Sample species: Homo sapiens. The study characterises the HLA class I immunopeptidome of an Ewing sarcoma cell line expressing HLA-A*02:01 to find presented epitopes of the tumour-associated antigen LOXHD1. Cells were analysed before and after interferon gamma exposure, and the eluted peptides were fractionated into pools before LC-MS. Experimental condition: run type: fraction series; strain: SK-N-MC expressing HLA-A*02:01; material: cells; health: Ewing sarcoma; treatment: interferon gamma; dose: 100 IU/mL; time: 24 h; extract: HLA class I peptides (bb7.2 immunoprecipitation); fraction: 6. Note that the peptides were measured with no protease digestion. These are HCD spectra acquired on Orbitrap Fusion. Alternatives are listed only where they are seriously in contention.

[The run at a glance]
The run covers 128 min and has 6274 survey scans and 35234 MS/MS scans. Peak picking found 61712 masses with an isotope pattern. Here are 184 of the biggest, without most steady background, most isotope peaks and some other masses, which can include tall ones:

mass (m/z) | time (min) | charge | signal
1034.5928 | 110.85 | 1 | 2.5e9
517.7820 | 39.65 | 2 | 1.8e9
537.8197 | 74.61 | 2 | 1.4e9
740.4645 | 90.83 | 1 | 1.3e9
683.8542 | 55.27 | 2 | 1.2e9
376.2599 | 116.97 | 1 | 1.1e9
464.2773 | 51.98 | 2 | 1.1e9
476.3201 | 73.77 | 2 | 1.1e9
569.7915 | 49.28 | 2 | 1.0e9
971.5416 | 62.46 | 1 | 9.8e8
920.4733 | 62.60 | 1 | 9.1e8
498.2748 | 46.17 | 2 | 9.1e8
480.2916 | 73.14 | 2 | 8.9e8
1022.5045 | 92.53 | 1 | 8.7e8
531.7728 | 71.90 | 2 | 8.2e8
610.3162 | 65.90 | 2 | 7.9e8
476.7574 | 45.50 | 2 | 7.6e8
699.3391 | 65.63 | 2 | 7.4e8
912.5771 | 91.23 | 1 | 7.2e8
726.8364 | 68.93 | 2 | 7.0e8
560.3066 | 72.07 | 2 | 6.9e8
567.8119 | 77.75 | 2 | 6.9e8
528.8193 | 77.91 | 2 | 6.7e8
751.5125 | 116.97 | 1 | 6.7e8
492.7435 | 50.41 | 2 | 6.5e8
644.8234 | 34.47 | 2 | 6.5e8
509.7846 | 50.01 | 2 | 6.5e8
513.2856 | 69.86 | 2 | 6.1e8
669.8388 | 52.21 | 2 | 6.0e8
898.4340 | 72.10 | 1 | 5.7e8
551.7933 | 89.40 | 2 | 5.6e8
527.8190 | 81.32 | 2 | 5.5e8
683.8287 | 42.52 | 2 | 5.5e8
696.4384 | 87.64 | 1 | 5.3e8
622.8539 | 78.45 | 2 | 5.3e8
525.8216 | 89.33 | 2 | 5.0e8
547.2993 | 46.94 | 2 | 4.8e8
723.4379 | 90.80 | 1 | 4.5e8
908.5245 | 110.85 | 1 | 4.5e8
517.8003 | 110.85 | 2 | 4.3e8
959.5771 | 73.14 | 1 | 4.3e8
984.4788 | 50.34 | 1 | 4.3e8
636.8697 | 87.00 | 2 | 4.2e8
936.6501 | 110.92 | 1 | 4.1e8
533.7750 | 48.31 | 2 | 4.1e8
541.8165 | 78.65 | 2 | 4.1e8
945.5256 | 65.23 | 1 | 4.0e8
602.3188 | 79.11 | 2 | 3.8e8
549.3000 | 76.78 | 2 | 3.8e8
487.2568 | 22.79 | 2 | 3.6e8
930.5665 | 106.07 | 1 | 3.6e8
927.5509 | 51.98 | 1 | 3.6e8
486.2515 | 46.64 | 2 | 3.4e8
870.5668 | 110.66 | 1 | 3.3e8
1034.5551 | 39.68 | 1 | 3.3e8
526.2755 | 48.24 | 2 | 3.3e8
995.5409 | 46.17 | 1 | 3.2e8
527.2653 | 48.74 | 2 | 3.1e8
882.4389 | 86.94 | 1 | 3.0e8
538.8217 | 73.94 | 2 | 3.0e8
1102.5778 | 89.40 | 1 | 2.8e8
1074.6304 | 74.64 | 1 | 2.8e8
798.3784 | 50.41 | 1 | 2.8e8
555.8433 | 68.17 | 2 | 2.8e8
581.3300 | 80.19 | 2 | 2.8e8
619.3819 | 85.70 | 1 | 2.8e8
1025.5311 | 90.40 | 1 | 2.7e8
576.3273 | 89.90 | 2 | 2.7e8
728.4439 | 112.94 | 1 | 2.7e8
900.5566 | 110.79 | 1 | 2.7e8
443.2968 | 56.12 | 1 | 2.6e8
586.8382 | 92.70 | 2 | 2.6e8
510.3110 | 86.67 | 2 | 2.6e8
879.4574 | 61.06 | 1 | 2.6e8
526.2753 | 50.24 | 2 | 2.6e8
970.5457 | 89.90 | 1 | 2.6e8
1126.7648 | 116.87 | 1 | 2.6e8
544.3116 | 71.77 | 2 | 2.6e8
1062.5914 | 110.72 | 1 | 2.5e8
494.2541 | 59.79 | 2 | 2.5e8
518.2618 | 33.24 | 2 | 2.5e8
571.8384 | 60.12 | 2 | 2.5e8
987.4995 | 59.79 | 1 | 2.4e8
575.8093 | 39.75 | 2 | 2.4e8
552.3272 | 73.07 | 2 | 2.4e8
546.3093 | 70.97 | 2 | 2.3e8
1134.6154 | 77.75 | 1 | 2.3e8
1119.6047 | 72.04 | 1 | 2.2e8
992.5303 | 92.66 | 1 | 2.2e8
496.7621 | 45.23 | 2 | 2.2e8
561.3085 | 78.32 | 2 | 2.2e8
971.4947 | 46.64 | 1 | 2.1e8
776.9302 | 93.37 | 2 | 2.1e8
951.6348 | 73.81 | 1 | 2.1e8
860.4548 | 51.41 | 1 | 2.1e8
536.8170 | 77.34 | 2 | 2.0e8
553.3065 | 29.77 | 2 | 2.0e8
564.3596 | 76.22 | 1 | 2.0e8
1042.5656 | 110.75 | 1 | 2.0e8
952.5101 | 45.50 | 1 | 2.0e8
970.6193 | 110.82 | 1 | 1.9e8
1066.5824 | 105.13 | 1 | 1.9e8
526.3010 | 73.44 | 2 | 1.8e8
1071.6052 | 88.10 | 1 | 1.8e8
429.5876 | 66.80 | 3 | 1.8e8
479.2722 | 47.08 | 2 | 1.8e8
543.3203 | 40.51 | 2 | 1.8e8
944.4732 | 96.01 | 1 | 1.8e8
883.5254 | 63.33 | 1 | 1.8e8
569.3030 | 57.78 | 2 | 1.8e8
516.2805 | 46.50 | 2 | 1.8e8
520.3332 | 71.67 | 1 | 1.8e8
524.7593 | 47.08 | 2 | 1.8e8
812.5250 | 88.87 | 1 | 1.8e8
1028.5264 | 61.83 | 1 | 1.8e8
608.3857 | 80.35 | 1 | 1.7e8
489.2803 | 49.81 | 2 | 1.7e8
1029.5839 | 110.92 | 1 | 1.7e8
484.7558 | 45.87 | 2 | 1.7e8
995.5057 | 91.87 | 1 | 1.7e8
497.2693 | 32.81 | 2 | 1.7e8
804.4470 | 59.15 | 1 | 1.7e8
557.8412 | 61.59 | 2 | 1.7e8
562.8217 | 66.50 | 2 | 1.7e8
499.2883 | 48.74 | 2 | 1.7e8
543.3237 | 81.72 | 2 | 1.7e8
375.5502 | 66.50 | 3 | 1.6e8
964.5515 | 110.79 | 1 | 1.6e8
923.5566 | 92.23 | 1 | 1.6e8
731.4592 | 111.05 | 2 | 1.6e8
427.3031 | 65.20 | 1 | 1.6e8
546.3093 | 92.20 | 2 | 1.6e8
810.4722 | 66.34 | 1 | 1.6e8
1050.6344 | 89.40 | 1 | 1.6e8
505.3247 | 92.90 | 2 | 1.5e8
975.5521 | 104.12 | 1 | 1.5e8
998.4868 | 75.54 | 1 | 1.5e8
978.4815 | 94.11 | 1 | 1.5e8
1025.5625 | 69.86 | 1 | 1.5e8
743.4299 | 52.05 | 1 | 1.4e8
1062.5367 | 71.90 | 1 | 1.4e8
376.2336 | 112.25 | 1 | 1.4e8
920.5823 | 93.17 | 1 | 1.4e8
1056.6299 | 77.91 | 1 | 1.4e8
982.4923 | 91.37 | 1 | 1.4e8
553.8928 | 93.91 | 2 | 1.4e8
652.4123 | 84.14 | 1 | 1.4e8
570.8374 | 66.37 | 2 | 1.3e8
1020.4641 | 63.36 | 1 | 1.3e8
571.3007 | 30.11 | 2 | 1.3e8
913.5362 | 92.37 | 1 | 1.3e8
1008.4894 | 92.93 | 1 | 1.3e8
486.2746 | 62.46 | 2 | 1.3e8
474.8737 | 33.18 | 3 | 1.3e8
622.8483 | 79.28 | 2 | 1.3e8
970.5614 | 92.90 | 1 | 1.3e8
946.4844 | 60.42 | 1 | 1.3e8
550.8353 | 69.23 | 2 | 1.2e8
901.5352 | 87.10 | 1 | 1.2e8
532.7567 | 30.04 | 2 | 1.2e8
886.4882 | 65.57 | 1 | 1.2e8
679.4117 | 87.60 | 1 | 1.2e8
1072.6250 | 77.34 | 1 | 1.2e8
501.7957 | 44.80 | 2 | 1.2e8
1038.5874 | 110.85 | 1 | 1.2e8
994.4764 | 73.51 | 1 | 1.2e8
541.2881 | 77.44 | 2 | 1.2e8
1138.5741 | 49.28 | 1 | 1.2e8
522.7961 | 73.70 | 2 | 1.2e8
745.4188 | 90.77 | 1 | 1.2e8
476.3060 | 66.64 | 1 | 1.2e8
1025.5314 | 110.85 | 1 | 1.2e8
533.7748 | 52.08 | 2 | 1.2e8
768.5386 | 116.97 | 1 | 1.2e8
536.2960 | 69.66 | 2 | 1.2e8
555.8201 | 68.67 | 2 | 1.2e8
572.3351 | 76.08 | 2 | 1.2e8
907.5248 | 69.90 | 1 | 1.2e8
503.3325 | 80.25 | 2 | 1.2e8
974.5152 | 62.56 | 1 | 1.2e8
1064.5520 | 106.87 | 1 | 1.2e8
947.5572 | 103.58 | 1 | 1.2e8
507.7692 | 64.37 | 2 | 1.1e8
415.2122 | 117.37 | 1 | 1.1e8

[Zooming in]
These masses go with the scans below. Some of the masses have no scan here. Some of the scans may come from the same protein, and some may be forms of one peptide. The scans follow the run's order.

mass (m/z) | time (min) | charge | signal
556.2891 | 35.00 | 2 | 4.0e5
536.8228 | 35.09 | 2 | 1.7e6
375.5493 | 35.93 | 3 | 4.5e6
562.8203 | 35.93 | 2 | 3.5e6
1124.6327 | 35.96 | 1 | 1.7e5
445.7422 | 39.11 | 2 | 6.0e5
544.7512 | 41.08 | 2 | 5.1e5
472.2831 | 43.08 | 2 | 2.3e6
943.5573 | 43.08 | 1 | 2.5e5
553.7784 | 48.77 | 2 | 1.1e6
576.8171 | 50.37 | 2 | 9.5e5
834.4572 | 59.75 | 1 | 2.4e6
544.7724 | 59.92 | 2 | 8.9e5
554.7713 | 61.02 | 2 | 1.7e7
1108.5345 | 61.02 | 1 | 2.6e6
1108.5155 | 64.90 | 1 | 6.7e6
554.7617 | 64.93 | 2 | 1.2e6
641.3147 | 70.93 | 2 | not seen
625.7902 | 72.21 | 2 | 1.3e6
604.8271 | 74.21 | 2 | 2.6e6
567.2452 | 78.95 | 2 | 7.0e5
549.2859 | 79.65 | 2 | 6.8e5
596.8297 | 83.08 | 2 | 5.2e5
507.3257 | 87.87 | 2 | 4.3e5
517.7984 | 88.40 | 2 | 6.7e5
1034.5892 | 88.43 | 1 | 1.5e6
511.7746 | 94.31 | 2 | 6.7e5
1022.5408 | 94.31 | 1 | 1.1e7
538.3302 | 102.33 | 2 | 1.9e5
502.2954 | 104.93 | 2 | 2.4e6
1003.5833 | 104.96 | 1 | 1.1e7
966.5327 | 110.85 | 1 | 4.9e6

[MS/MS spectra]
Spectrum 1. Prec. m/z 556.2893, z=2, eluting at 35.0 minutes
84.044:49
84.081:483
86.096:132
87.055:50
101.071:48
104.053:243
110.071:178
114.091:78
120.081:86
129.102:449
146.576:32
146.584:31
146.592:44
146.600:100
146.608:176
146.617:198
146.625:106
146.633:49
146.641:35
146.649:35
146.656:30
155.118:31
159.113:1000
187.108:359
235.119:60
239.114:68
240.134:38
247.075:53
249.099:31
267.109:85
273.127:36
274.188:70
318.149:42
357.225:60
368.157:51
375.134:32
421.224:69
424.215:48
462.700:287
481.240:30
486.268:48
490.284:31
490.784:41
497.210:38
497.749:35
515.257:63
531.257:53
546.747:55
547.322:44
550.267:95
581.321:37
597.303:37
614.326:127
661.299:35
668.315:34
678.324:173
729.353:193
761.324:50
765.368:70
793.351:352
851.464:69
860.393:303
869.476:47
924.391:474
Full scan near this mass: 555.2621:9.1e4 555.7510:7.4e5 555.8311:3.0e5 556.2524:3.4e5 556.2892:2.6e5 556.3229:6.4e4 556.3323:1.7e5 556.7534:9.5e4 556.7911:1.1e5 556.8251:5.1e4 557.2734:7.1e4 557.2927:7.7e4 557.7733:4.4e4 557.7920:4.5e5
Assignment: KAFPHHEFV (90%)
Marked peaks: y4 = 531.257, y5 = 668.315, y6 = 765.368, b5 = 581.321, b7 2+ = 424.215, b8 2+ = 497.749, imm. E-H2O = 84.044, imm. K-NH3 = 84.081, imm. H = 110.071, imm. F = 120.081
Probable second peptide in the scan: SVMDQEM(ox)RV, charge 2, m/z 555.75; its peaks: b2 = 187.108, y2 = 274.188, b3 = 318.149, y3 = 421.224, y4 = 550.267, y5 = 678.324, y6 = 793.351, y7 = 924.391

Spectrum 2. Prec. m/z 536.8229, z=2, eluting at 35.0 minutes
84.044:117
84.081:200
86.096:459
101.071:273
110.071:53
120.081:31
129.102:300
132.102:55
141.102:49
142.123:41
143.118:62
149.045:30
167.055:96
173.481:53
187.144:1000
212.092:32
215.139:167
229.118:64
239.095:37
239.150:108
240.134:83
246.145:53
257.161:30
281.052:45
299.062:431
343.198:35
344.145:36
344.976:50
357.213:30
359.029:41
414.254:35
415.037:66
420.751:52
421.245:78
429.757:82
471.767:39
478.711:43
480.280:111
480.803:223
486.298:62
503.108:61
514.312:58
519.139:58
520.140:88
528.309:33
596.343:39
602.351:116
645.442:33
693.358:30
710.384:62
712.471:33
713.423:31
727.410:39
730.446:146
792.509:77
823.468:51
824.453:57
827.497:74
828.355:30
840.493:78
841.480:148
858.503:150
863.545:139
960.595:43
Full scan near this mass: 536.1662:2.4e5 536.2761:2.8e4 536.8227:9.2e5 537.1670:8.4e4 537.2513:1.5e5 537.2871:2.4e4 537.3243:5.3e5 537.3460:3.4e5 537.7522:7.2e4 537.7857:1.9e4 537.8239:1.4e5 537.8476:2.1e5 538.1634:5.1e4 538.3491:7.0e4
Assignment: TLQKKLDNL (99%)
Marked peaks: y1 = 132.102, y2 = 246.145, y5 = 602.351, y6 = 730.446, y7 = 858.503, y7 2+ = 429.757, y8 2+ = 486.298, b2 = 215.139, b3 = 343.198, b6 = 712.471, b7 = 827.497, b7 2+ = 414.254, y2-NH3 = 229.118, y3-NH3 = 344.145, y6-NH3 = 713.423, y6-NH3 2+ = 357.213, y7-H2O = 840.493, y7-NH3 = 841.480, y7-H2O 2+ = 420.751, y7-NH3 2+ = 421.245, a2 = 187.144, precursor-NH3 2+ = 528.309, int(QK) = 257.161, imm. Q-NH3 = 84.044, imm. K-NH3 = 84.081, imm. L/I = 86.096, imm. Q = 101.071

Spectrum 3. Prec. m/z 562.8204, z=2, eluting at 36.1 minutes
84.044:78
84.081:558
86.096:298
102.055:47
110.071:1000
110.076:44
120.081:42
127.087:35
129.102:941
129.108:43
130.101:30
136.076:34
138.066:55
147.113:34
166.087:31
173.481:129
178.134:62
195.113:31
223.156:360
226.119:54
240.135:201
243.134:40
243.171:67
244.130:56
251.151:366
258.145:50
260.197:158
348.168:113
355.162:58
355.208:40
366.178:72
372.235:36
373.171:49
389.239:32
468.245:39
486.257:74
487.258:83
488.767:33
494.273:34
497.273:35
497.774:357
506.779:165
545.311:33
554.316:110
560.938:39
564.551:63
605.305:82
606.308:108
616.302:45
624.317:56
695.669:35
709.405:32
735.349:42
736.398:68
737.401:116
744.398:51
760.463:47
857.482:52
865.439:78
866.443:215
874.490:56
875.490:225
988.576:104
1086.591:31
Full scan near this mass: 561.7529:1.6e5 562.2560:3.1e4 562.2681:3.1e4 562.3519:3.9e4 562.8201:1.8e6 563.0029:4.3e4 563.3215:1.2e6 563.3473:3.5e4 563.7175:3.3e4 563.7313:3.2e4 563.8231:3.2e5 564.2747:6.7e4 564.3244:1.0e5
Assignment: HLDKEIEKL (99%)
Marked peaks: y2 = 260.197, y3 = 389.239, y7 = 874.490, b2 = 251.151, b3 = 366.178, b4 = 494.273, b6 = 736.398, b7 = 865.439, b8 2+ = 497.273, y2-NH3 = 243.171, b3-H2O = 348.168, b5-H2O = 605.305, a2 = 223.156, int(DKE-H2O) = 355.162, int(DKE) = 373.171, int(LDKE) = 486.257, imm. E-H2O = 84.044, imm. K-NH3 = 84.081, imm. L/I = 86.096, imm. E = 102.055, imm. H = 110.071

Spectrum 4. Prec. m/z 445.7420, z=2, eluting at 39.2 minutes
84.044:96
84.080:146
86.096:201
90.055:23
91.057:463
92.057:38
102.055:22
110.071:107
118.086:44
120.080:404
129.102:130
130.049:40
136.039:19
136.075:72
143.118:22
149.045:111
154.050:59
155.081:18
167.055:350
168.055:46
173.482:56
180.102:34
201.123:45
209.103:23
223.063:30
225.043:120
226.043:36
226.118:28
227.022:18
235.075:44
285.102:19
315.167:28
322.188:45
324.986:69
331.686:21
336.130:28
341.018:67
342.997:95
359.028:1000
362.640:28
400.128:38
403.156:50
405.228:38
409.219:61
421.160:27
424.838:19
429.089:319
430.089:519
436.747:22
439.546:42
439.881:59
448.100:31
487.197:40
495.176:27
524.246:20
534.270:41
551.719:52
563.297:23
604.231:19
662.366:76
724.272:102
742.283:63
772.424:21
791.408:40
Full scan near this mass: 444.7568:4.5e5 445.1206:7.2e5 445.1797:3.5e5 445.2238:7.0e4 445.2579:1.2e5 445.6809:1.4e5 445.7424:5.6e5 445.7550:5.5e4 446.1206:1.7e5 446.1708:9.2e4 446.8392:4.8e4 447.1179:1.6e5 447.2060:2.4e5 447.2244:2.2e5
Assignment: no confident match

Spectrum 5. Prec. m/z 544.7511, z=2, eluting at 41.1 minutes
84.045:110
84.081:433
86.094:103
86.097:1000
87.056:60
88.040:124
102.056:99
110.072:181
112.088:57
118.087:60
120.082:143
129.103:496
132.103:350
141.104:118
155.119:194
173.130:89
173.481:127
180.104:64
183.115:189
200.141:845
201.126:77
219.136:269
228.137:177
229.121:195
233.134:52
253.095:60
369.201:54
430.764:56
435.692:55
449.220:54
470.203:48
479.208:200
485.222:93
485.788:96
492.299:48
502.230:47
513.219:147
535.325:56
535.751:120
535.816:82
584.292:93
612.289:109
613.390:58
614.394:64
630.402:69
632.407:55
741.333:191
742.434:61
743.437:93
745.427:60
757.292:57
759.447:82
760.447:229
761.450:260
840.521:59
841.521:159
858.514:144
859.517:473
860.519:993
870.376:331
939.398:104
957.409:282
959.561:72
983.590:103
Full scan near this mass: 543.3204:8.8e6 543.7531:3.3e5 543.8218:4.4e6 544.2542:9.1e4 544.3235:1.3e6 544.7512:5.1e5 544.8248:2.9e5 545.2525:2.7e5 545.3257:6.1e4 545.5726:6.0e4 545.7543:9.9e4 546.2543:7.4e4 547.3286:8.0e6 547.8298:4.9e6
Assignment: IM(ox)DHVEESL (98%)
Marked peaks: y1 = 132.103, y2 = 219.136, b4 = 513.219, b5 = 612.289, b6 = 741.333, b7 = 870.376, b7 2+ = 435.692, b8 = 957.409, b8 2+ = 479.208, y2-H2O = 201.126, b4-CH4SO = 449.220, b8-H2O = 939.398, b8-H2O 2+ = 470.203, a2 = 233.134, a4 = 485.222, a5 = 584.292, precursor-H2O 2+ = 535.751, imm. E-H2O = 84.045, imm. L/I = 86.097, imm. D = 88.040, imm. E = 102.056, imm. H = 110.072

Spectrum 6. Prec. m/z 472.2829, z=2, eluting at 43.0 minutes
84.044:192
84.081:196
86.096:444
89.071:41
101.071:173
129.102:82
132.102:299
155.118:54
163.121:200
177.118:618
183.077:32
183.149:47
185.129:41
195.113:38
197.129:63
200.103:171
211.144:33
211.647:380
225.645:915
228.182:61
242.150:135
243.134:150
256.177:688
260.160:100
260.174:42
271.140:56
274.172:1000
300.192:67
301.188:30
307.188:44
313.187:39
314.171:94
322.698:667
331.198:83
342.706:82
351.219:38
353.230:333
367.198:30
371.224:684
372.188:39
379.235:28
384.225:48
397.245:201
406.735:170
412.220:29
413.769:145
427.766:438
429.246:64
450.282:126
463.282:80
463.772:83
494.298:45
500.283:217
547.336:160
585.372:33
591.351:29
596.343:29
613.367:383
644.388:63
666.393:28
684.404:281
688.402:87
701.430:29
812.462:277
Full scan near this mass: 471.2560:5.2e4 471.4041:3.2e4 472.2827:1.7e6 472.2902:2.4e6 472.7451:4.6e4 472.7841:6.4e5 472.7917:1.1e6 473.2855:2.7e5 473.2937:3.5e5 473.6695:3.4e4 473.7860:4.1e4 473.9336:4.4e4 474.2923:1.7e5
Assignment: KTAQALAQL (99%)
Marked peaks: y1 = 132.102, y2 = 260.160, y3 = 331.198, b3 = 301.188, b4 = 429.246, b5 = 500.283, b6 = 613.367, b6 2+ = 307.188, b7 = 684.404, b7 2+ = 342.706, b8 = 812.462, b8 2+ = 406.735, y2-H2O = 242.150, y2-NH3 = 243.134, y3-H2O = 313.187, y3-NH3 = 314.171, b4-NH3 = 412.220, b6-NH3 = 596.343, b7-H2O = 666.393, a6 = 585.372, precursor-H2O 2+ = 463.282, precursor-NH3 2+ = 463.772, int(AQA) = 271.140, int(TAQA) = 372.188, int(AQAL) = 384.225, imm. Q-NH3 = 84.044, imm. K-NH3 = 84.081, imm. L/I = 86.096, imm. Q = 101.071
Probable second peptide in the scan: RVPPPPPIA, charge 2, m/z 472.29; its peaks: b2 = 256.177, y3 = 300.192, b3 = 353.230, y4 = 397.245, b4 = 450.282, y5 = 494.298, b5 = 547.336, y6 = 591.351, b6 = 644.388, y7 = 688.402

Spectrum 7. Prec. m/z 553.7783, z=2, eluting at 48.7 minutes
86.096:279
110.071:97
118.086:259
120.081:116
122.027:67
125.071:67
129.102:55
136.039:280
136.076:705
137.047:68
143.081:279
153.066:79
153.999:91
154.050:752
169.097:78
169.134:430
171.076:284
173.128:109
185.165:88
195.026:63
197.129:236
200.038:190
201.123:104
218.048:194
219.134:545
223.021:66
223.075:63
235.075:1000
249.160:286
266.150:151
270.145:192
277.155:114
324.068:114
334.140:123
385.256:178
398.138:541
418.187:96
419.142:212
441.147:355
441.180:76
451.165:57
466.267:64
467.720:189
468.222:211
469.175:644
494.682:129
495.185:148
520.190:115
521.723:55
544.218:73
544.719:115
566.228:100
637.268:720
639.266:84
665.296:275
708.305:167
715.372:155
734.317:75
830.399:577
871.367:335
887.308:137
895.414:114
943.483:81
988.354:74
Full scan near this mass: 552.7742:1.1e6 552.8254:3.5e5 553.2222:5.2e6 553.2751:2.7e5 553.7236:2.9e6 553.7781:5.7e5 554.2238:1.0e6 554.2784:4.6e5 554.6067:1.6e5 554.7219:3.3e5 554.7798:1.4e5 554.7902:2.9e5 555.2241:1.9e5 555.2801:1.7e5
Assignment: YLDSNEPRL (99%)
Marked peaks: y3 = 385.256, y6 = 715.372, y7 = 830.399, y8 = 943.483, b2 = 277.155, a2 = 249.160, imm. L/I = 86.096, imm. Y = 136.076

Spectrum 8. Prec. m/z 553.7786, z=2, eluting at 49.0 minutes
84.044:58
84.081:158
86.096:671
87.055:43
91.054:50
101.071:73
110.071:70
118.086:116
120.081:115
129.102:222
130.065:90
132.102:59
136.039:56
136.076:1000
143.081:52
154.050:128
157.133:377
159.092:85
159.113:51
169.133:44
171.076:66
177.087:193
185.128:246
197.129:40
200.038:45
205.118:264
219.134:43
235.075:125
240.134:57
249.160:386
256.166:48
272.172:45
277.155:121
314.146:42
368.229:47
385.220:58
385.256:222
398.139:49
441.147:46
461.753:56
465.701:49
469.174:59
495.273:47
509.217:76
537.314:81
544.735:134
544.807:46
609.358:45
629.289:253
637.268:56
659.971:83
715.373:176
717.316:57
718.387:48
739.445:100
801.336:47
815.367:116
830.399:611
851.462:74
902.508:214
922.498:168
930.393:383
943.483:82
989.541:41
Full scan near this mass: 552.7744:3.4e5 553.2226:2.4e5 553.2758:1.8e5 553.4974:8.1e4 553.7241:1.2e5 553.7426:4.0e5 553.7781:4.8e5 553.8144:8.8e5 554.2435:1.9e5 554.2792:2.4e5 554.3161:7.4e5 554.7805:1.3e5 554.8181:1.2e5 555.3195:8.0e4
Same precursor as scan 7 and at about the same time. Shared peaks include that scan's b2, y3, y6, y7 and y8.
Assignment: YLDSNEPRL (99%)
Marked peaks: y1 = 132.102, y3 = 385.256, y6 = 715.373, y7 = 830.399, y8 = 943.483, b2 = 277.155, y3-NH3 = 368.229, b7-H2O = 801.336, a2 = 249.160, imm. E-H2O = 84.044, imm. L/I = 86.096, imm. N = 87.055, imm. Y = 136.076
Probable second peptide in the scan: ALANQKLYSV, charge 2, m/z 553.81; its peaks: y1 = 118.086, b2 = 185.128, y2 = 205.118, b3 = 256.166, y5 = 609.358, b7 = 739.445, y7 = 851.462, b8 = 902.508, y8 = 922.498, b9 = 989.541

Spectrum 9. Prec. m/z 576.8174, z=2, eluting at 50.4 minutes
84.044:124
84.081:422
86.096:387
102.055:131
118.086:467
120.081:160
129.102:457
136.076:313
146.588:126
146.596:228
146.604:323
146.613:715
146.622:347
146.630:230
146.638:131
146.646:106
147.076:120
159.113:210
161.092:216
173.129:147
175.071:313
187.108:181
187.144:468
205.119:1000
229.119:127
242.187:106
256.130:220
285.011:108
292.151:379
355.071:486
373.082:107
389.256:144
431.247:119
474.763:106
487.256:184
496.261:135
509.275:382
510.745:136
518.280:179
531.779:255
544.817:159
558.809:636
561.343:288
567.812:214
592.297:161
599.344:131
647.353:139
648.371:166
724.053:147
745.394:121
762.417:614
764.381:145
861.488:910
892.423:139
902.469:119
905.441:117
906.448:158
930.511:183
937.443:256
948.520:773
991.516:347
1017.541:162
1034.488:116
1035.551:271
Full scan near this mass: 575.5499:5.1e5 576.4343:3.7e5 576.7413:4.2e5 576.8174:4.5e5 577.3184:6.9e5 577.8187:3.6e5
Assignment: KIFTASNVSSV (99%)
Marked peaks: y1 = 118.086, y2 = 205.119, y3 = 292.151, y6 = 592.297, y8 = 764.381, b2 = 242.187, b3 = 389.256, b5 = 561.343, b6 = 648.371, b7 = 762.417, b8 = 861.488, b8 2+ = 431.247, b9 = 948.520, b9 2+ = 474.763, b10 = 1035.551, b10 2+ = 518.280, y2-H2O = 187.108, y5-H2O = 487.256, b7-NH3 = 745.394, b9-H2O = 930.511, b10-H2O = 1017.541, b10-H2O 2+ = 509.275, precursor-H2O 2+ = 567.812, int(SS-CO) = 147.076, int(SS) = 175.071, imm. K-NH3 = 84.081, imm. L/I = 86.096, imm. F = 120.081

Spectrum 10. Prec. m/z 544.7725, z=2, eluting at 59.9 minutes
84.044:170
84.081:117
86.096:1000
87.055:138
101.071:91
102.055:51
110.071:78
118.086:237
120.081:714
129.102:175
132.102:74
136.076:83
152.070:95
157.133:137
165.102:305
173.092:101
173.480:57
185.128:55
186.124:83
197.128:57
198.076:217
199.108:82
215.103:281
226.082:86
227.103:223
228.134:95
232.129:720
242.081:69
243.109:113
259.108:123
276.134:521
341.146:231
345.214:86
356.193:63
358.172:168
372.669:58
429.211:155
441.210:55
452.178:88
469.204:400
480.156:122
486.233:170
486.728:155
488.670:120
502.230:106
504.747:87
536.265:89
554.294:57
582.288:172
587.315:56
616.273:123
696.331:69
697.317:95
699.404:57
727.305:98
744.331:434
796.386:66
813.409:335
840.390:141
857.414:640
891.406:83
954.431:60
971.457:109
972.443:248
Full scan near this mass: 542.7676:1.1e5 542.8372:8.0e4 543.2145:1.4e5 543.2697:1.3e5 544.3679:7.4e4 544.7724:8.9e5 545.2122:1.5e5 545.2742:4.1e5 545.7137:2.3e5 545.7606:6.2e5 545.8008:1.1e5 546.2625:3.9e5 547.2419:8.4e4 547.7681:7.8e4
Assignment: FQPENQINV (95%)
Marked peaks: y1 = 118.086, y2 = 232.129, y3 = 345.214, y5 = 587.315, y7 = 813.409, b2 = 276.134, b4 = 502.230, b5 = 616.273, b6 = 744.331, b7 = 857.414, b8 = 971.457, y2-NH3 = 215.103, y7-NH3 = 796.386, b2-NH3 = 259.108, b6-NH3 = 727.305, b7-NH3 = 840.390, b8-NH3 = 954.431, int(PE-CO) = 199.108, int(PE) = 227.103, int(IN) = 228.134, int(NQ) = 243.109, int(PEN) = 341.146, int(NQI) = 356.193, int(QPEN) = 469.204, int(PENQI) = 582.288, int(PENQIN) = 696.331, imm. E-H2O = 84.044, imm. L/I = 86.096, imm. N = 87.055, imm. Q = 101.071, imm. E = 102.055, imm. F = 120.081

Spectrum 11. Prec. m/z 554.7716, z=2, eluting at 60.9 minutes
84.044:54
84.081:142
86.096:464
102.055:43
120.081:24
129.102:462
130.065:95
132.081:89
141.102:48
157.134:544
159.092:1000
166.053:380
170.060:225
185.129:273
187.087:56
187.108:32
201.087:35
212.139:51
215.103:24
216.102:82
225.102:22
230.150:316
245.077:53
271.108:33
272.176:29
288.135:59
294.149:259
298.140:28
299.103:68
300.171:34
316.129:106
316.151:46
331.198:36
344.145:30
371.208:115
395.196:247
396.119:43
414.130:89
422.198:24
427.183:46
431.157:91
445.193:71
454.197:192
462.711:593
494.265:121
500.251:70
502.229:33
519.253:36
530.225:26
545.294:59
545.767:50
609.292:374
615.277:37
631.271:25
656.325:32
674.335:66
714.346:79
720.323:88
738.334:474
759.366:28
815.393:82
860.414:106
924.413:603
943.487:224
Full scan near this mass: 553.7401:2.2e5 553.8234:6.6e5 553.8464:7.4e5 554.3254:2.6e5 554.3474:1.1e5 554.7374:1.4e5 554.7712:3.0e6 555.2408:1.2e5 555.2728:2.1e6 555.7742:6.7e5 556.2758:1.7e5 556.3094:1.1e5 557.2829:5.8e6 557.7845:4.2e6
Assignment: ALWEDVTKM(ox) (99%)
Marked peaks: y1 = 166.053, y2 = 294.149, y3 = 395.196, y4 = 494.265, y5 = 609.292, y6 = 738.334, y7 = 924.413, y7 2+ = 462.711, y8 2+ = 519.253, b2 = 185.129, b3 = 371.208, b4 = 500.251, b5 = 615.277, b6 = 714.346, b7 = 815.393, b8 = 943.487, y2-CH4SO = 230.150, y3-CH4SO = 331.198, y5-CH4SO = 545.294, y6-CH4SO = 674.335, y6-H2O = 720.323, y7-CH4SO = 860.414, y7-NH3 2+ = 454.197, a2 = 157.134, precursor-H2O 2+ = 545.767, int(DV-CO) = 187.108, int(DV) = 215.103, int(ED) = 245.077, int(LW-CO) = 272.176, int(WE-CO) = 288.135, int(DVT-H2O) = 298.140, int(LW) = 300.171, int(WE) = 316.129, int(DVT) = 316.151, int(EDV) = 344.145, int(WED) = 431.157, int(EDVT) = 445.193, int(WEDV) = 530.225, imm. E-H2O = 84.044, imm. K-NH3 = 84.081, imm. L/I = 86.096, imm. E = 102.055, imm. W = 159.092

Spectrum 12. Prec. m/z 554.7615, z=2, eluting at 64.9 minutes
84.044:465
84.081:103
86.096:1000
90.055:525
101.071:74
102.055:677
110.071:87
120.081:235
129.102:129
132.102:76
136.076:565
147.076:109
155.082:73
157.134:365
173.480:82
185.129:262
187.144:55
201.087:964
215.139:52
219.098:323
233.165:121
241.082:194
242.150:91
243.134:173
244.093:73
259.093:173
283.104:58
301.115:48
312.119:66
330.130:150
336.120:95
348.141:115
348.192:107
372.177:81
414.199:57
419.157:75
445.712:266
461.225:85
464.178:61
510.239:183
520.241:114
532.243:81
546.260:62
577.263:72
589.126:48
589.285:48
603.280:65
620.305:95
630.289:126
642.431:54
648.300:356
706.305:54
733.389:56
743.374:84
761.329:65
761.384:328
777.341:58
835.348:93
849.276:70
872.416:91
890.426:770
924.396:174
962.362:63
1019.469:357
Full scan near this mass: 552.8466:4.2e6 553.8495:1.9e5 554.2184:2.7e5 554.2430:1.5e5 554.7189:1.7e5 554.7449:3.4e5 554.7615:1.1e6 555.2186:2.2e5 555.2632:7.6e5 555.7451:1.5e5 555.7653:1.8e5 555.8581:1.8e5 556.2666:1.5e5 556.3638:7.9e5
Assignment: ALYGDGALEEA (99%)
Marked peaks: y1 = 90.055, y2 = 219.098, y3 = 348.141, y4 = 461.225, y6 = 589.285, y8 = 761.329, y9 = 924.396, b2 = 185.129, b3 = 348.192, b5 = 520.241, b6 = 577.263, b7 = 648.300, b8 = 761.384, b9 = 890.426, b10 = 1019.469, y2-H2O = 201.087, y3-H2O = 330.130, b7-H2O = 630.289, b8-H2O = 743.374, b9-H2O = 872.416, a2 = 157.134, a7 = 620.305, a8 = 733.389, int(LE-CO) = 215.139, int(EE-H2O) = 241.082, int(GAL) = 242.150, int(LE) = 243.134, int(DGA) = 244.093, int(EE) = 259.093, int(GDGA) = 301.115, int(YGD) = 336.120, int(LEE) = 372.177, imm. E-H2O = 84.044, imm. L/I = 86.096, imm. E = 102.055, imm. Y = 136.076

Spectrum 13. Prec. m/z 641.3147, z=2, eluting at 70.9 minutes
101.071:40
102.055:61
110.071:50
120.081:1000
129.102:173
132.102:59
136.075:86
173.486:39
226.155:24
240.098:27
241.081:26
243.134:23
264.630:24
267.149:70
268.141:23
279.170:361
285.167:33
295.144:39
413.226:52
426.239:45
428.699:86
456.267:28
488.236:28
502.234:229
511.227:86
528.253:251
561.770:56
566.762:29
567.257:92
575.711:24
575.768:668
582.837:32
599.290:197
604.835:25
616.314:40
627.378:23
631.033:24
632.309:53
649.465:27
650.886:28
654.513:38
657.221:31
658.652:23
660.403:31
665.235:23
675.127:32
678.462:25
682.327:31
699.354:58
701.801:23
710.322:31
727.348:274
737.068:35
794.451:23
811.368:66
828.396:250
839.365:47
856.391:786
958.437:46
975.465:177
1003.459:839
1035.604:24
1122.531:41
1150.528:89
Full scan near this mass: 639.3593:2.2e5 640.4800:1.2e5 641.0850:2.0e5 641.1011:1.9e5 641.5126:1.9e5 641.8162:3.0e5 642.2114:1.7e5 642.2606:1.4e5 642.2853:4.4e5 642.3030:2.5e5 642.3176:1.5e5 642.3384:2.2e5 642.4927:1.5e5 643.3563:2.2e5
Assignment: RQQDAQEFFL (99%)
Marked peaks: y1 = 132.102, y2 = 279.170, y3 = 426.239, b2 = 285.167, b3 = 413.226, b4 = 528.253, b5 = 599.290, b6 = 727.348, b7 = 856.391, b7 2+ = 428.699, b8 = 1003.459, b8 2+ = 502.234, b9 = 1150.528, b9 2+ = 575.768, b2-NH3 = 268.141, b4-NH3 = 511.227, b6-NH3 = 710.322, b7-NH3 = 839.365, b9-H2O 2+ = 566.762, b9-NH3 2+ = 567.257, a6 = 699.354, a7 = 828.396, a8 = 975.465, a9 = 1122.531, precursor-H2O 2+ = 632.309, int(FF-CO) = 267.149, int(FF) = 295.144, imm. Q = 101.071, imm. E = 102.055, imm. F = 120.081

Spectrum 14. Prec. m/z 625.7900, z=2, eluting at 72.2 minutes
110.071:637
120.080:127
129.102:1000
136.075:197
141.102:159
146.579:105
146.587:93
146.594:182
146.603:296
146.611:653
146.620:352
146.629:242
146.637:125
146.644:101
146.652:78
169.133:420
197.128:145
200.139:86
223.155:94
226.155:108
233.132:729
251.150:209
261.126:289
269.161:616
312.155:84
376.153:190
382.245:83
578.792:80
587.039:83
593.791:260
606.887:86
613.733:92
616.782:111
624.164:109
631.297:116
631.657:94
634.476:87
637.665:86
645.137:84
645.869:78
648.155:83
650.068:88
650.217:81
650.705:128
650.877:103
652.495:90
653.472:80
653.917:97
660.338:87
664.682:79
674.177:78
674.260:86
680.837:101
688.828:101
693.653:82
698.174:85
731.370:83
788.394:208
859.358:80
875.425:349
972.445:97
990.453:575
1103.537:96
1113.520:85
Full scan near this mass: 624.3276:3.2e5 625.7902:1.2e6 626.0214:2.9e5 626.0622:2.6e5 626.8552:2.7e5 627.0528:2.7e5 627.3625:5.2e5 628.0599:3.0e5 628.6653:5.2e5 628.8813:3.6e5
Assignment: M(ox)LDSGADYLHL (99%)
Marked peaks: y2 = 269.161, y3 = 382.245, y5 = 660.338, y6 = 731.370, y7 = 788.394, y8 = 875.425, y9 = 990.453, y10 = 1103.537, b2 = 261.126, b3 = 376.153, y2-H2O = 251.150, y9-H2O = 972.445, b2-CH4SO = 197.128, b3-CH4SO = 312.155, a2 = 233.132, precursor-CH4SO 2+ = 593.791, precursor-H2O 2+ = 616.782, imm. H = 110.071, imm. Y = 136.075

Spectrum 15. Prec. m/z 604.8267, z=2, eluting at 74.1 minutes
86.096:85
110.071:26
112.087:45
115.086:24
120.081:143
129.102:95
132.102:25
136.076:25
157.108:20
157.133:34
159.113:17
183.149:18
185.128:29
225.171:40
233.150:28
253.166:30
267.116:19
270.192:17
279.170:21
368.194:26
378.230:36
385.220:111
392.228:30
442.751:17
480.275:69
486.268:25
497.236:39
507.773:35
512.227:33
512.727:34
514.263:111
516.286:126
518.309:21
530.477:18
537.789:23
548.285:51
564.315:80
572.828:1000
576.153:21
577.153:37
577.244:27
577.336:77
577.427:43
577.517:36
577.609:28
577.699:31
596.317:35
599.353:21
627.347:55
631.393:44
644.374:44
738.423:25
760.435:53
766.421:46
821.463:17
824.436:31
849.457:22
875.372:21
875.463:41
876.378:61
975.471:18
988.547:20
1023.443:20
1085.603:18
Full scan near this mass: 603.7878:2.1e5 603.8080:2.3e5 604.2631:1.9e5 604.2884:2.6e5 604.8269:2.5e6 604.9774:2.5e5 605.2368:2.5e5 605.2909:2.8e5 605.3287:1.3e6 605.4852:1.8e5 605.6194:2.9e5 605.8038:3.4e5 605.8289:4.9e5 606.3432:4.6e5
Assignment: RLDELRM(ox)FL (99%)
Marked peaks: y1 = 132.102, y2 = 279.170, y6 = 824.436, b2 = 270.192, b3 = 385.220, b4 = 514.263, b5 = 627.347, b6 2+ = 392.228, y4-CH4SO = 518.309, y5-CH4SO = 631.393, y6-CH4SO = 760.435, y7-CH4SO = 875.463, y8-CH4SO = 988.547, b2-NH3 = 253.166, b3-NH3 = 368.194, b4-NH3 = 497.236, b6-NH3 = 766.421, a4 = 486.268, a5 = 599.353, precursor-CH4SO 2+ = 572.828, precursor-NH3 2+ = 596.317, imm. L/I = 86.096, imm. R-NH3 = 112.087, imm. F = 120.081

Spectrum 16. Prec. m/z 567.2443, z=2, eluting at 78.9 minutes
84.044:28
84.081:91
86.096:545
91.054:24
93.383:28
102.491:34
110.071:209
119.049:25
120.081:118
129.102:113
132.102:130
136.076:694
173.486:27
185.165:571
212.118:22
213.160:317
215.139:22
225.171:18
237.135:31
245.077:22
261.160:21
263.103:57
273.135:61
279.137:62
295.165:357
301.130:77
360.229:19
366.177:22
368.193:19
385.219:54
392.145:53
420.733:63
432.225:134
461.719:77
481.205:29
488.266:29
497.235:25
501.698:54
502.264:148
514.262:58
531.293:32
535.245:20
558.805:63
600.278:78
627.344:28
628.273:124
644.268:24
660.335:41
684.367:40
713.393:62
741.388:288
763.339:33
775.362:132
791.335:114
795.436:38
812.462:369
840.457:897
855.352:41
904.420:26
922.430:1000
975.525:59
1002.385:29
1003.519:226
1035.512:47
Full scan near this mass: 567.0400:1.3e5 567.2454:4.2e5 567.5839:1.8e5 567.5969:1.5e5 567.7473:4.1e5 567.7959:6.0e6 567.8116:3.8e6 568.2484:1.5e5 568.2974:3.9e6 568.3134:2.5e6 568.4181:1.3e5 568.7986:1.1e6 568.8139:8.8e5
Assignment: YGYDDLQM(ox)L (75%)
Marked peaks: y1 = 132.102, y2 = 279.137, b7 = 855.352, b8 = 1002.385, y2-CH4SO = 215.139, precursor-CH4SO 2+ = 535.245, imm. Q-NH3 = 84.044, imm. L/I = 86.096, imm. Y = 136.076
Probable second peptide in the scan: VIFDEVHYL, charge 2, m/z 567.80; its peaks: b2 = 213.160, y2 = 295.165, b3 = 360.229, y3 = 432.225, y4 = 531.293, y5 = 660.335, y6 = 775.362, y7 = 922.430, y8 = 1035.512

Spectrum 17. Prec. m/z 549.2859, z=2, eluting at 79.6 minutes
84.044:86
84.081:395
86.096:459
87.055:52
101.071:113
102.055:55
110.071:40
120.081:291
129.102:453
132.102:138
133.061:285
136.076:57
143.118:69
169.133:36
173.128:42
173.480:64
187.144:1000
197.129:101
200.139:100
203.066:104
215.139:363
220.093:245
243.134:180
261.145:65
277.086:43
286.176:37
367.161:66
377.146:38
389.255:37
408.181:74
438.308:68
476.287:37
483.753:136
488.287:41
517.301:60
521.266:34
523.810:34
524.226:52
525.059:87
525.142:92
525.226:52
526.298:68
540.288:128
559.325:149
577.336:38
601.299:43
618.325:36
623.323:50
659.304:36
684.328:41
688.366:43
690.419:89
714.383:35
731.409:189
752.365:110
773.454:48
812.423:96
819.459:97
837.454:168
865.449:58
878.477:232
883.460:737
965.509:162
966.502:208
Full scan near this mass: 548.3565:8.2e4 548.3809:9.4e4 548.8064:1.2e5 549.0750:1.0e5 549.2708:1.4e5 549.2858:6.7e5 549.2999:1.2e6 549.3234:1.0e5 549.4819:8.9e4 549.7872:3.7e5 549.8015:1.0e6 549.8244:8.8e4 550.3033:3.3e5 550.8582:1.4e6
Assignment: KLFDNIFSN (99%)
Marked peaks: y1 = 133.061, y2 = 220.093, y3 = 367.161, b3 = 389.255, b5 = 618.325, b6 = 731.409, b7 = 878.477, b8 = 965.509, y2-NH3 = 203.066, b5-NH3 = 601.299, b6-NH3 = 714.383, int(FDN) = 377.146, imm. K-NH3 = 84.081, imm. L/I = 86.096, imm. N = 87.055, imm. F = 120.081
Probable second peptide in the scan: TLAKYLM(ox)EL, charge 2, m/z 549.30; its peaks: y1 = 132.102, b2 = 215.139, y2 = 261.145, b3 = 286.176, y3 = 408.181, y4 = 521.266, b5 = 577.336, y5 = 684.328, b6 = 690.419, y6 = 812.423, b7 = 837.454, y7 = 883.460, b8 = 966.502

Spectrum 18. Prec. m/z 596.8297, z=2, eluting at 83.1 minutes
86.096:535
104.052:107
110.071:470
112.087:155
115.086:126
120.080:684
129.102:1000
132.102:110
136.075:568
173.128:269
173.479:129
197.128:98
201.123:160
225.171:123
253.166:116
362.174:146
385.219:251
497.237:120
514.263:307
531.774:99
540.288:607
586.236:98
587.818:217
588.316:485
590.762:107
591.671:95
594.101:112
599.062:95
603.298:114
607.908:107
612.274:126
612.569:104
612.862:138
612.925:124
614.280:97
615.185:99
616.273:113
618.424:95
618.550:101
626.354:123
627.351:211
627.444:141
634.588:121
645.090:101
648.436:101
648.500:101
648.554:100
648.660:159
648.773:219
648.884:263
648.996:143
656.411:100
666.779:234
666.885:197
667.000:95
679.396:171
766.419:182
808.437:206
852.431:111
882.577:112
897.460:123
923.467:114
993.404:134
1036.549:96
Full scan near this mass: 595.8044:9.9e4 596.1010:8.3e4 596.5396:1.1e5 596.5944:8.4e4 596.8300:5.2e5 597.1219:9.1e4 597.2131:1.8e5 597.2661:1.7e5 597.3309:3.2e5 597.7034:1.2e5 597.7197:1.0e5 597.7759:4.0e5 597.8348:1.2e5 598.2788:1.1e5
Against scan 15, the neutral mass is about 15.99 Da lighter. Recurring here: that scan's b3, b4, b5 and y1. Shifted by that mass: scan 15's y6 to 808.437.
Assignment: RLDELRMFL (99%)
Marked peaks: y1 = 132.102, y5 = 679.396, y6 = 808.437, y7 = 923.467, y8 = 1036.549, b3 = 385.219, b4 = 514.263, b5 = 627.351, b2-NH3 = 253.166, b4-NH3 = 497.237, b6-NH3 = 766.419, b7-NH3 = 897.460, precursor-NH3 2+ = 588.316, imm. L/I = 86.096, imm. M = 104.052, imm. R-NH3 = 112.087, imm. F = 120.080

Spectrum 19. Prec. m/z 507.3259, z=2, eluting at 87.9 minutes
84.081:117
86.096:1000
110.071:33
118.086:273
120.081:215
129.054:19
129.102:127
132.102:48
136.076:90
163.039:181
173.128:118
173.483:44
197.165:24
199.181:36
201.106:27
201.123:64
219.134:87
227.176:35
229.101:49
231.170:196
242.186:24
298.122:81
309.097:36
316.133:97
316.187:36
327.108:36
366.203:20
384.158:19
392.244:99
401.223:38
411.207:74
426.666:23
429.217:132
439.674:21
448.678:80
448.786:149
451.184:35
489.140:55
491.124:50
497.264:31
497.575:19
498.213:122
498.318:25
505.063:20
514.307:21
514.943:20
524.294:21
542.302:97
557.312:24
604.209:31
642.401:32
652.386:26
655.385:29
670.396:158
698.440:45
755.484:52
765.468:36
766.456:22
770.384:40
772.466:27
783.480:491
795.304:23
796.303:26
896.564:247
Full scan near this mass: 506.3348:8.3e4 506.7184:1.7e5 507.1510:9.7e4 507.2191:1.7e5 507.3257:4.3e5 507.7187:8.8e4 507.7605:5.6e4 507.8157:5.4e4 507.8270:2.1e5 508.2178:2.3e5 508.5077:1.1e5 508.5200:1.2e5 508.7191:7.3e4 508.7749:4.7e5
Assignment: KLPMSIIIV (99%)
Marked peaks: y1 = 118.086, y2 = 231.170, y7 = 772.466, b2 = 242.186, b5 = 557.312, b6 = 670.396, b7 = 783.480, b7 2+ = 392.244, b8 = 896.564, b8 2+ = 448.786, b6-H2O = 652.386, b7-H2O = 765.468, b7-NH3 = 766.456, a6 = 642.401, a7 = 755.484, precursor-H2O 2+ = 498.318, int(SI-CO) = 173.128, int(II-CO) = 199.181, int(PM-CO) = 201.106, int(SI) = 201.123, int(II) = 227.176, int(PM) = 229.101, int(PMS-H2O) = 298.122, int(PMS) = 316.133, int(LPMS) = 429.217, int(PMSII) = 542.302, int(PMSIII) = 655.385, imm. K-NH3 = 84.081, imm. L/I = 86.096

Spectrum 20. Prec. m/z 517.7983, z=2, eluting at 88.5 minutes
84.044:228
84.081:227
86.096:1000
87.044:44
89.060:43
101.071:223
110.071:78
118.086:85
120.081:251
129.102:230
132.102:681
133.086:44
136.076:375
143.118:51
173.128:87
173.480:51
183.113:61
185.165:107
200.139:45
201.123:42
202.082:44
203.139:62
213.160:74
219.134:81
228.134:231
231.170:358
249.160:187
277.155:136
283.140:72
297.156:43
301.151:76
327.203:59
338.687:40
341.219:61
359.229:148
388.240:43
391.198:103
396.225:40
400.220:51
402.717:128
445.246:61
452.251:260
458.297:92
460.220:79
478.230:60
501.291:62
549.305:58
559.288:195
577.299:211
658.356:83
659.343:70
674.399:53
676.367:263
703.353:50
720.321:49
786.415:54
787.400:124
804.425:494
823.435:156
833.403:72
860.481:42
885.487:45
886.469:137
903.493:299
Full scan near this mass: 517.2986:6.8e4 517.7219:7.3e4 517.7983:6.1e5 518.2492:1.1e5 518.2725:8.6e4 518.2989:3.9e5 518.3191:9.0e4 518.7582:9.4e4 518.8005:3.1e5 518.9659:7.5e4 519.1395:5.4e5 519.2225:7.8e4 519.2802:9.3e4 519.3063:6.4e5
Assignment: YLNSVVQVL (99%)
Marked peaks: y1 = 132.102, y2 = 231.170, y3 = 359.229, y4 = 458.297, b2 = 277.155, b3 = 391.198, b4 = 478.230, b5 = 577.299, b6 = 676.367, b7 = 804.425, b8 = 903.493, y2-H2O = 213.160, y3-H2O = 341.219, b4-H2O = 460.220, b5-H2O = 559.288, b6-H2O = 658.356, b6-NH3 = 659.343, b7-H2O = 786.415, b7-NH3 = 787.400, b8-H2O = 885.487, b8-NH3 = 886.469, a2 = 249.160, a5 = 549.305, int(LN-CO) = 200.139, int(NS) = 202.082, int(LN) = 228.134, int(NSV-H2O) = 283.140, int(NSV) = 301.151, int(VVQ) = 327.203, int(NSVV) = 400.220, imm. Q-NH3 = 84.044, imm. L/I = 86.096, imm. Q = 101.071, imm. Y = 136.076

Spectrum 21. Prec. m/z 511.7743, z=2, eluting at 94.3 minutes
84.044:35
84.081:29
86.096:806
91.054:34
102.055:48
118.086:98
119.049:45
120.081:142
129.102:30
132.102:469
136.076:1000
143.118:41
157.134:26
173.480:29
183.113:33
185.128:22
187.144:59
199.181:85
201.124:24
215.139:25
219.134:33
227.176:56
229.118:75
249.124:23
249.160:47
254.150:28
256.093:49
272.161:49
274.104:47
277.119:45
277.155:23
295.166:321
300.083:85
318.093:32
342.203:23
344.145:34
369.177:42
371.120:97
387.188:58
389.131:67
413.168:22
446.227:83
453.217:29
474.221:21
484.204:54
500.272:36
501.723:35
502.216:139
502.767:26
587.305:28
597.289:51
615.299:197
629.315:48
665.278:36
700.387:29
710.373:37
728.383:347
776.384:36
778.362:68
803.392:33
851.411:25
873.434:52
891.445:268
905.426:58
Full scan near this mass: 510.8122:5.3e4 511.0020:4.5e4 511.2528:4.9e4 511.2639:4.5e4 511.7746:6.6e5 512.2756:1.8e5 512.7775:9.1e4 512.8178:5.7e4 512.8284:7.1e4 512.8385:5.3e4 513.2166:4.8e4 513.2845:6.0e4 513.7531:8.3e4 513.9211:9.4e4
Assignment: ILDDSALYL (90%) / DIGDTIIYL (5%)
The evidence is split between these peptides.
Marked peaks, assuming the first: y1 = 132.102, y2 = 295.166, b2 = 227.176, b3 = 342.203, b6 = 615.299, b7 = 728.383, b8 = 891.445, y2-H2O = 277.155, y7-H2O = 778.362, b6-H2O = 597.289, b7-H2O = 710.373, b8-H2O = 873.434, a2 = 199.181, a6 = 587.305, a7 = 700.387, precursor-H2O 2+ = 502.767, int(AL-CO) = 157.134, int(AL) = 185.128, int(LD-CO) = 201.124, int(LD) = 229.118, int(SAL-H2O) = 254.150, int(DSA-H2O) = 256.093, int(SAL) = 272.161, int(DSA) = 274.104, int(DDS-H2O) = 300.083, int(DDS) = 318.093, int(LDD) = 344.145, int(DSAL) = 387.188, int(DDSA) = 389.131, imm. L/I = 86.096, imm. Y = 136.076

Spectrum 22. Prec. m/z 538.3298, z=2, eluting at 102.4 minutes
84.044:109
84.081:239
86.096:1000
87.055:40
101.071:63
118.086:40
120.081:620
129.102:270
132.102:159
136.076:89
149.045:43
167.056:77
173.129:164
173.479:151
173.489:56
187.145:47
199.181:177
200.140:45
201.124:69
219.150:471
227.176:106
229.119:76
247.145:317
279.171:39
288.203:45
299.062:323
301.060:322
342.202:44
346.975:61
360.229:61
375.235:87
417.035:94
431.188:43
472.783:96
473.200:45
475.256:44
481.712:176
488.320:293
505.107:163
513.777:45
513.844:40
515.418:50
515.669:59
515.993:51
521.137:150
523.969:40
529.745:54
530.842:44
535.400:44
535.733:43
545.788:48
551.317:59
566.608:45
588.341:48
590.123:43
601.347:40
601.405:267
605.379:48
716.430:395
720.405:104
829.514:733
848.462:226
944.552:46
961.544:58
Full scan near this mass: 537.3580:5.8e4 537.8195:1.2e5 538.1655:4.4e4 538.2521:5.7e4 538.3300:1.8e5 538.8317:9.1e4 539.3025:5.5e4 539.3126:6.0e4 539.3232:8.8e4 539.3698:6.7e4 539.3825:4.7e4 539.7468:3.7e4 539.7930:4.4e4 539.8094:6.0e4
Assignment: FVLDIISRL (99%)
Marked peaks: y1 = 132.102, y2 = 288.203, y3 = 375.235, y4 = 488.320, y5 = 601.405, y6 = 716.430, y7 = 829.514, b2 = 247.145, b3 = 360.229, b4 = 475.256, b5 = 588.341, b8 = 944.552, b8 2+ = 472.783, a2 = 219.150, int(IS-CO) = 173.129, int(II-CO) = 199.181, int(IS) = 201.124, int(II) = 227.176, int(LD) = 229.119, int(LDI) = 342.202, imm. L/I = 86.096, imm. F = 120.081

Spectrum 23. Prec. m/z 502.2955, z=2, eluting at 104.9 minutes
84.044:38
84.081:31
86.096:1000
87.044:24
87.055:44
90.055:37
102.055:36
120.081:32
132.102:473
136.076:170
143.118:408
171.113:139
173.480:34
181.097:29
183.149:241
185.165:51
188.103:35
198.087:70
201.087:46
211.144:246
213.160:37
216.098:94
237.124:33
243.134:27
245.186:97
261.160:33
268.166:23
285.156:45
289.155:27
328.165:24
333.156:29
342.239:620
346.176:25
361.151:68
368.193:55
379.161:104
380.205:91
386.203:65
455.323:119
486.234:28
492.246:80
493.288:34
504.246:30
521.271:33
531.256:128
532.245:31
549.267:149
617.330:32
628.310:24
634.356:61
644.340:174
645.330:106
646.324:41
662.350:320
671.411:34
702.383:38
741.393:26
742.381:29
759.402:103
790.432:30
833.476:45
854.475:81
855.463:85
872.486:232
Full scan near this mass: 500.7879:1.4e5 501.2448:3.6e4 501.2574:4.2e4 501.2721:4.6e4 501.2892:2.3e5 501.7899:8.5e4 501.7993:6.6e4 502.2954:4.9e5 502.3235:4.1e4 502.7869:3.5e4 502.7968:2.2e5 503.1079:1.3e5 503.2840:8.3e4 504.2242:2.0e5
Assignment: GINTYIPLI (99%)
Marked peaks: y1 = 132.102, y2 = 245.186, y3 = 342.239, y4 = 455.323, y7 = 833.476, b2 = 171.113, b3 = 285.156, b4 = 386.203, b5 = 549.267, b6 = 662.350, b7 = 759.402, b8 = 872.486, b4-H2O = 368.193, b5-H2O = 531.256, b5-NH3 = 532.245, b6-H2O = 644.340, b6-NH3 = 645.330, b7-H2O = 741.393, b7-NH3 = 742.381, b8-H2O = 854.475, b8-NH3 = 855.463, a2 = 143.118, a5 = 521.271, a6 = 634.356, precursor-H2O 2+ = 493.288, int(IP-CO) = 183.149, int(NT-CO) = 188.103, int(NT-H2O) = 198.087, int(IP) = 211.144, int(NT) = 216.098, int(NTY-H2O) = 361.151, int(NTY) = 379.161, int(INTY) = 492.246, imm. L/I = 86.096, imm. N = 87.055, imm. Y = 136.076

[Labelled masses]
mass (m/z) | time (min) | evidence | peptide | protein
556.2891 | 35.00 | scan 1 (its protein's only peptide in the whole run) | KAFPHHEFV | DPAGT1 (rests on one peptide)
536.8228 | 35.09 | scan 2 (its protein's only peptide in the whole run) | TLQKKLDNL | ZNF277 (rests on one peptide)
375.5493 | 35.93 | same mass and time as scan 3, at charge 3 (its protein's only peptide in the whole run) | HLDKEIEKL | PDRG1 (rests on one peptide)
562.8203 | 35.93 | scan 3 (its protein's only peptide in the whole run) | HLDKEIEKL | PDRG1 (rests on one peptide)
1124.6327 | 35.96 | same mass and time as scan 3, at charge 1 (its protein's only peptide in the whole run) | HLDKEIEKL | PDRG1 (rests on one peptide)
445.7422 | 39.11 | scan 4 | unknown | -
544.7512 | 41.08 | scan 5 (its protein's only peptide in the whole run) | IM(ox)DHVEESL | BRAT1 (rests on one peptide)
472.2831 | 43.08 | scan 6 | KTAQALAQL | UBAP2L
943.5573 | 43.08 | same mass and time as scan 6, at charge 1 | KTAQALAQL | UBAP2L
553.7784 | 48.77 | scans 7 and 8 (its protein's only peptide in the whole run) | YLDSNEPRL | CFAP251 (rests on one peptide)
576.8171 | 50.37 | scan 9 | KIFTASNVSSV | UBAP2L
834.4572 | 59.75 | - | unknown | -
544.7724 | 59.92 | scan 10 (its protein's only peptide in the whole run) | FQPENQINV | ZFC3H1 (rests on one peptide)
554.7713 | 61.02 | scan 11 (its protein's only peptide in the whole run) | ALWEDVTKM(ox) | ZFP69B (rests on one peptide)
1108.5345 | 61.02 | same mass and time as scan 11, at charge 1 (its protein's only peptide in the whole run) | ALWEDVTKM(ox) | ZFP69B (rests on one peptide)
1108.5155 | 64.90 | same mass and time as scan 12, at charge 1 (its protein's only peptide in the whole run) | ALYGDGALEEA | BCL2L2 (rests on one peptide)
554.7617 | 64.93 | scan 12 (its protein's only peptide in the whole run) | ALYGDGALEEA | BCL2L2 (rests on one peptide)
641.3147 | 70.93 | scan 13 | RQQDAQEFFL | USP5 (or a close relative)
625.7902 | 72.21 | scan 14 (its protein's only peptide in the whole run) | M(ox)LDSGADYLHL | RPE (or a close relative) (rests on one peptide)
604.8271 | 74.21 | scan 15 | RLDELRM(ox)FL | VPS50
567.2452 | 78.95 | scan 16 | YGYDDLQM(ox)L (uncertain) | UBAP2L, if the peptide is right
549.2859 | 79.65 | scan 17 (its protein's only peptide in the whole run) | KLFDNIFSN | TBC1D31 (rests on one peptide)
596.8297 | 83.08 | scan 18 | RLDELRMFL | VPS50
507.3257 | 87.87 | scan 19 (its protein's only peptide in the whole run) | KLPMSIIIV | CPNE5 (or a close relative) (rests on one peptide)
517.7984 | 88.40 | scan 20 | YLNSVVQVL | USP5
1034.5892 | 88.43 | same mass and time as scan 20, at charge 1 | YLNSVVQVL | USP5
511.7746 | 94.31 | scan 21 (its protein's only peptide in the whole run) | ILDDSALYL | ATG2A (rests on one peptide)
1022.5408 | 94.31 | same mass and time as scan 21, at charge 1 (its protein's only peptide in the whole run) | ILDDSALYL | ATG2A (rests on one peptide)
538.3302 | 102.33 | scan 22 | FVLDIISRL | VPS50
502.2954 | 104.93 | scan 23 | GINTYIPLI | RBFOX2
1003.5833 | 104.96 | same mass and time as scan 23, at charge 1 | GINTYIPLI | RBFOX2
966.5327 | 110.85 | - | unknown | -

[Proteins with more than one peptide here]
- Scans 6 and 9: 2 peptides of Ubiquitin-associated protein 2-like (UBAP2L, Q14157). These scans cover residues 257-267 and 367-375 of its 1087 residues. Scan 16 may belong here too.
- Scans 13 and 20: 2 peptides of Ubiquitin carboxyl-terminal hydrolase 5 (USP5, P45974). These scans cover residues 336-344 and 432-441 of its 858 residues. 1 of the peptides could also come from a close relative.
- Scans 15, 18 and 22: 2 peptides of Syndetin (VPS50, Q96JG6). These scans cover residues 414-422 and 456-464 of its 964 residues.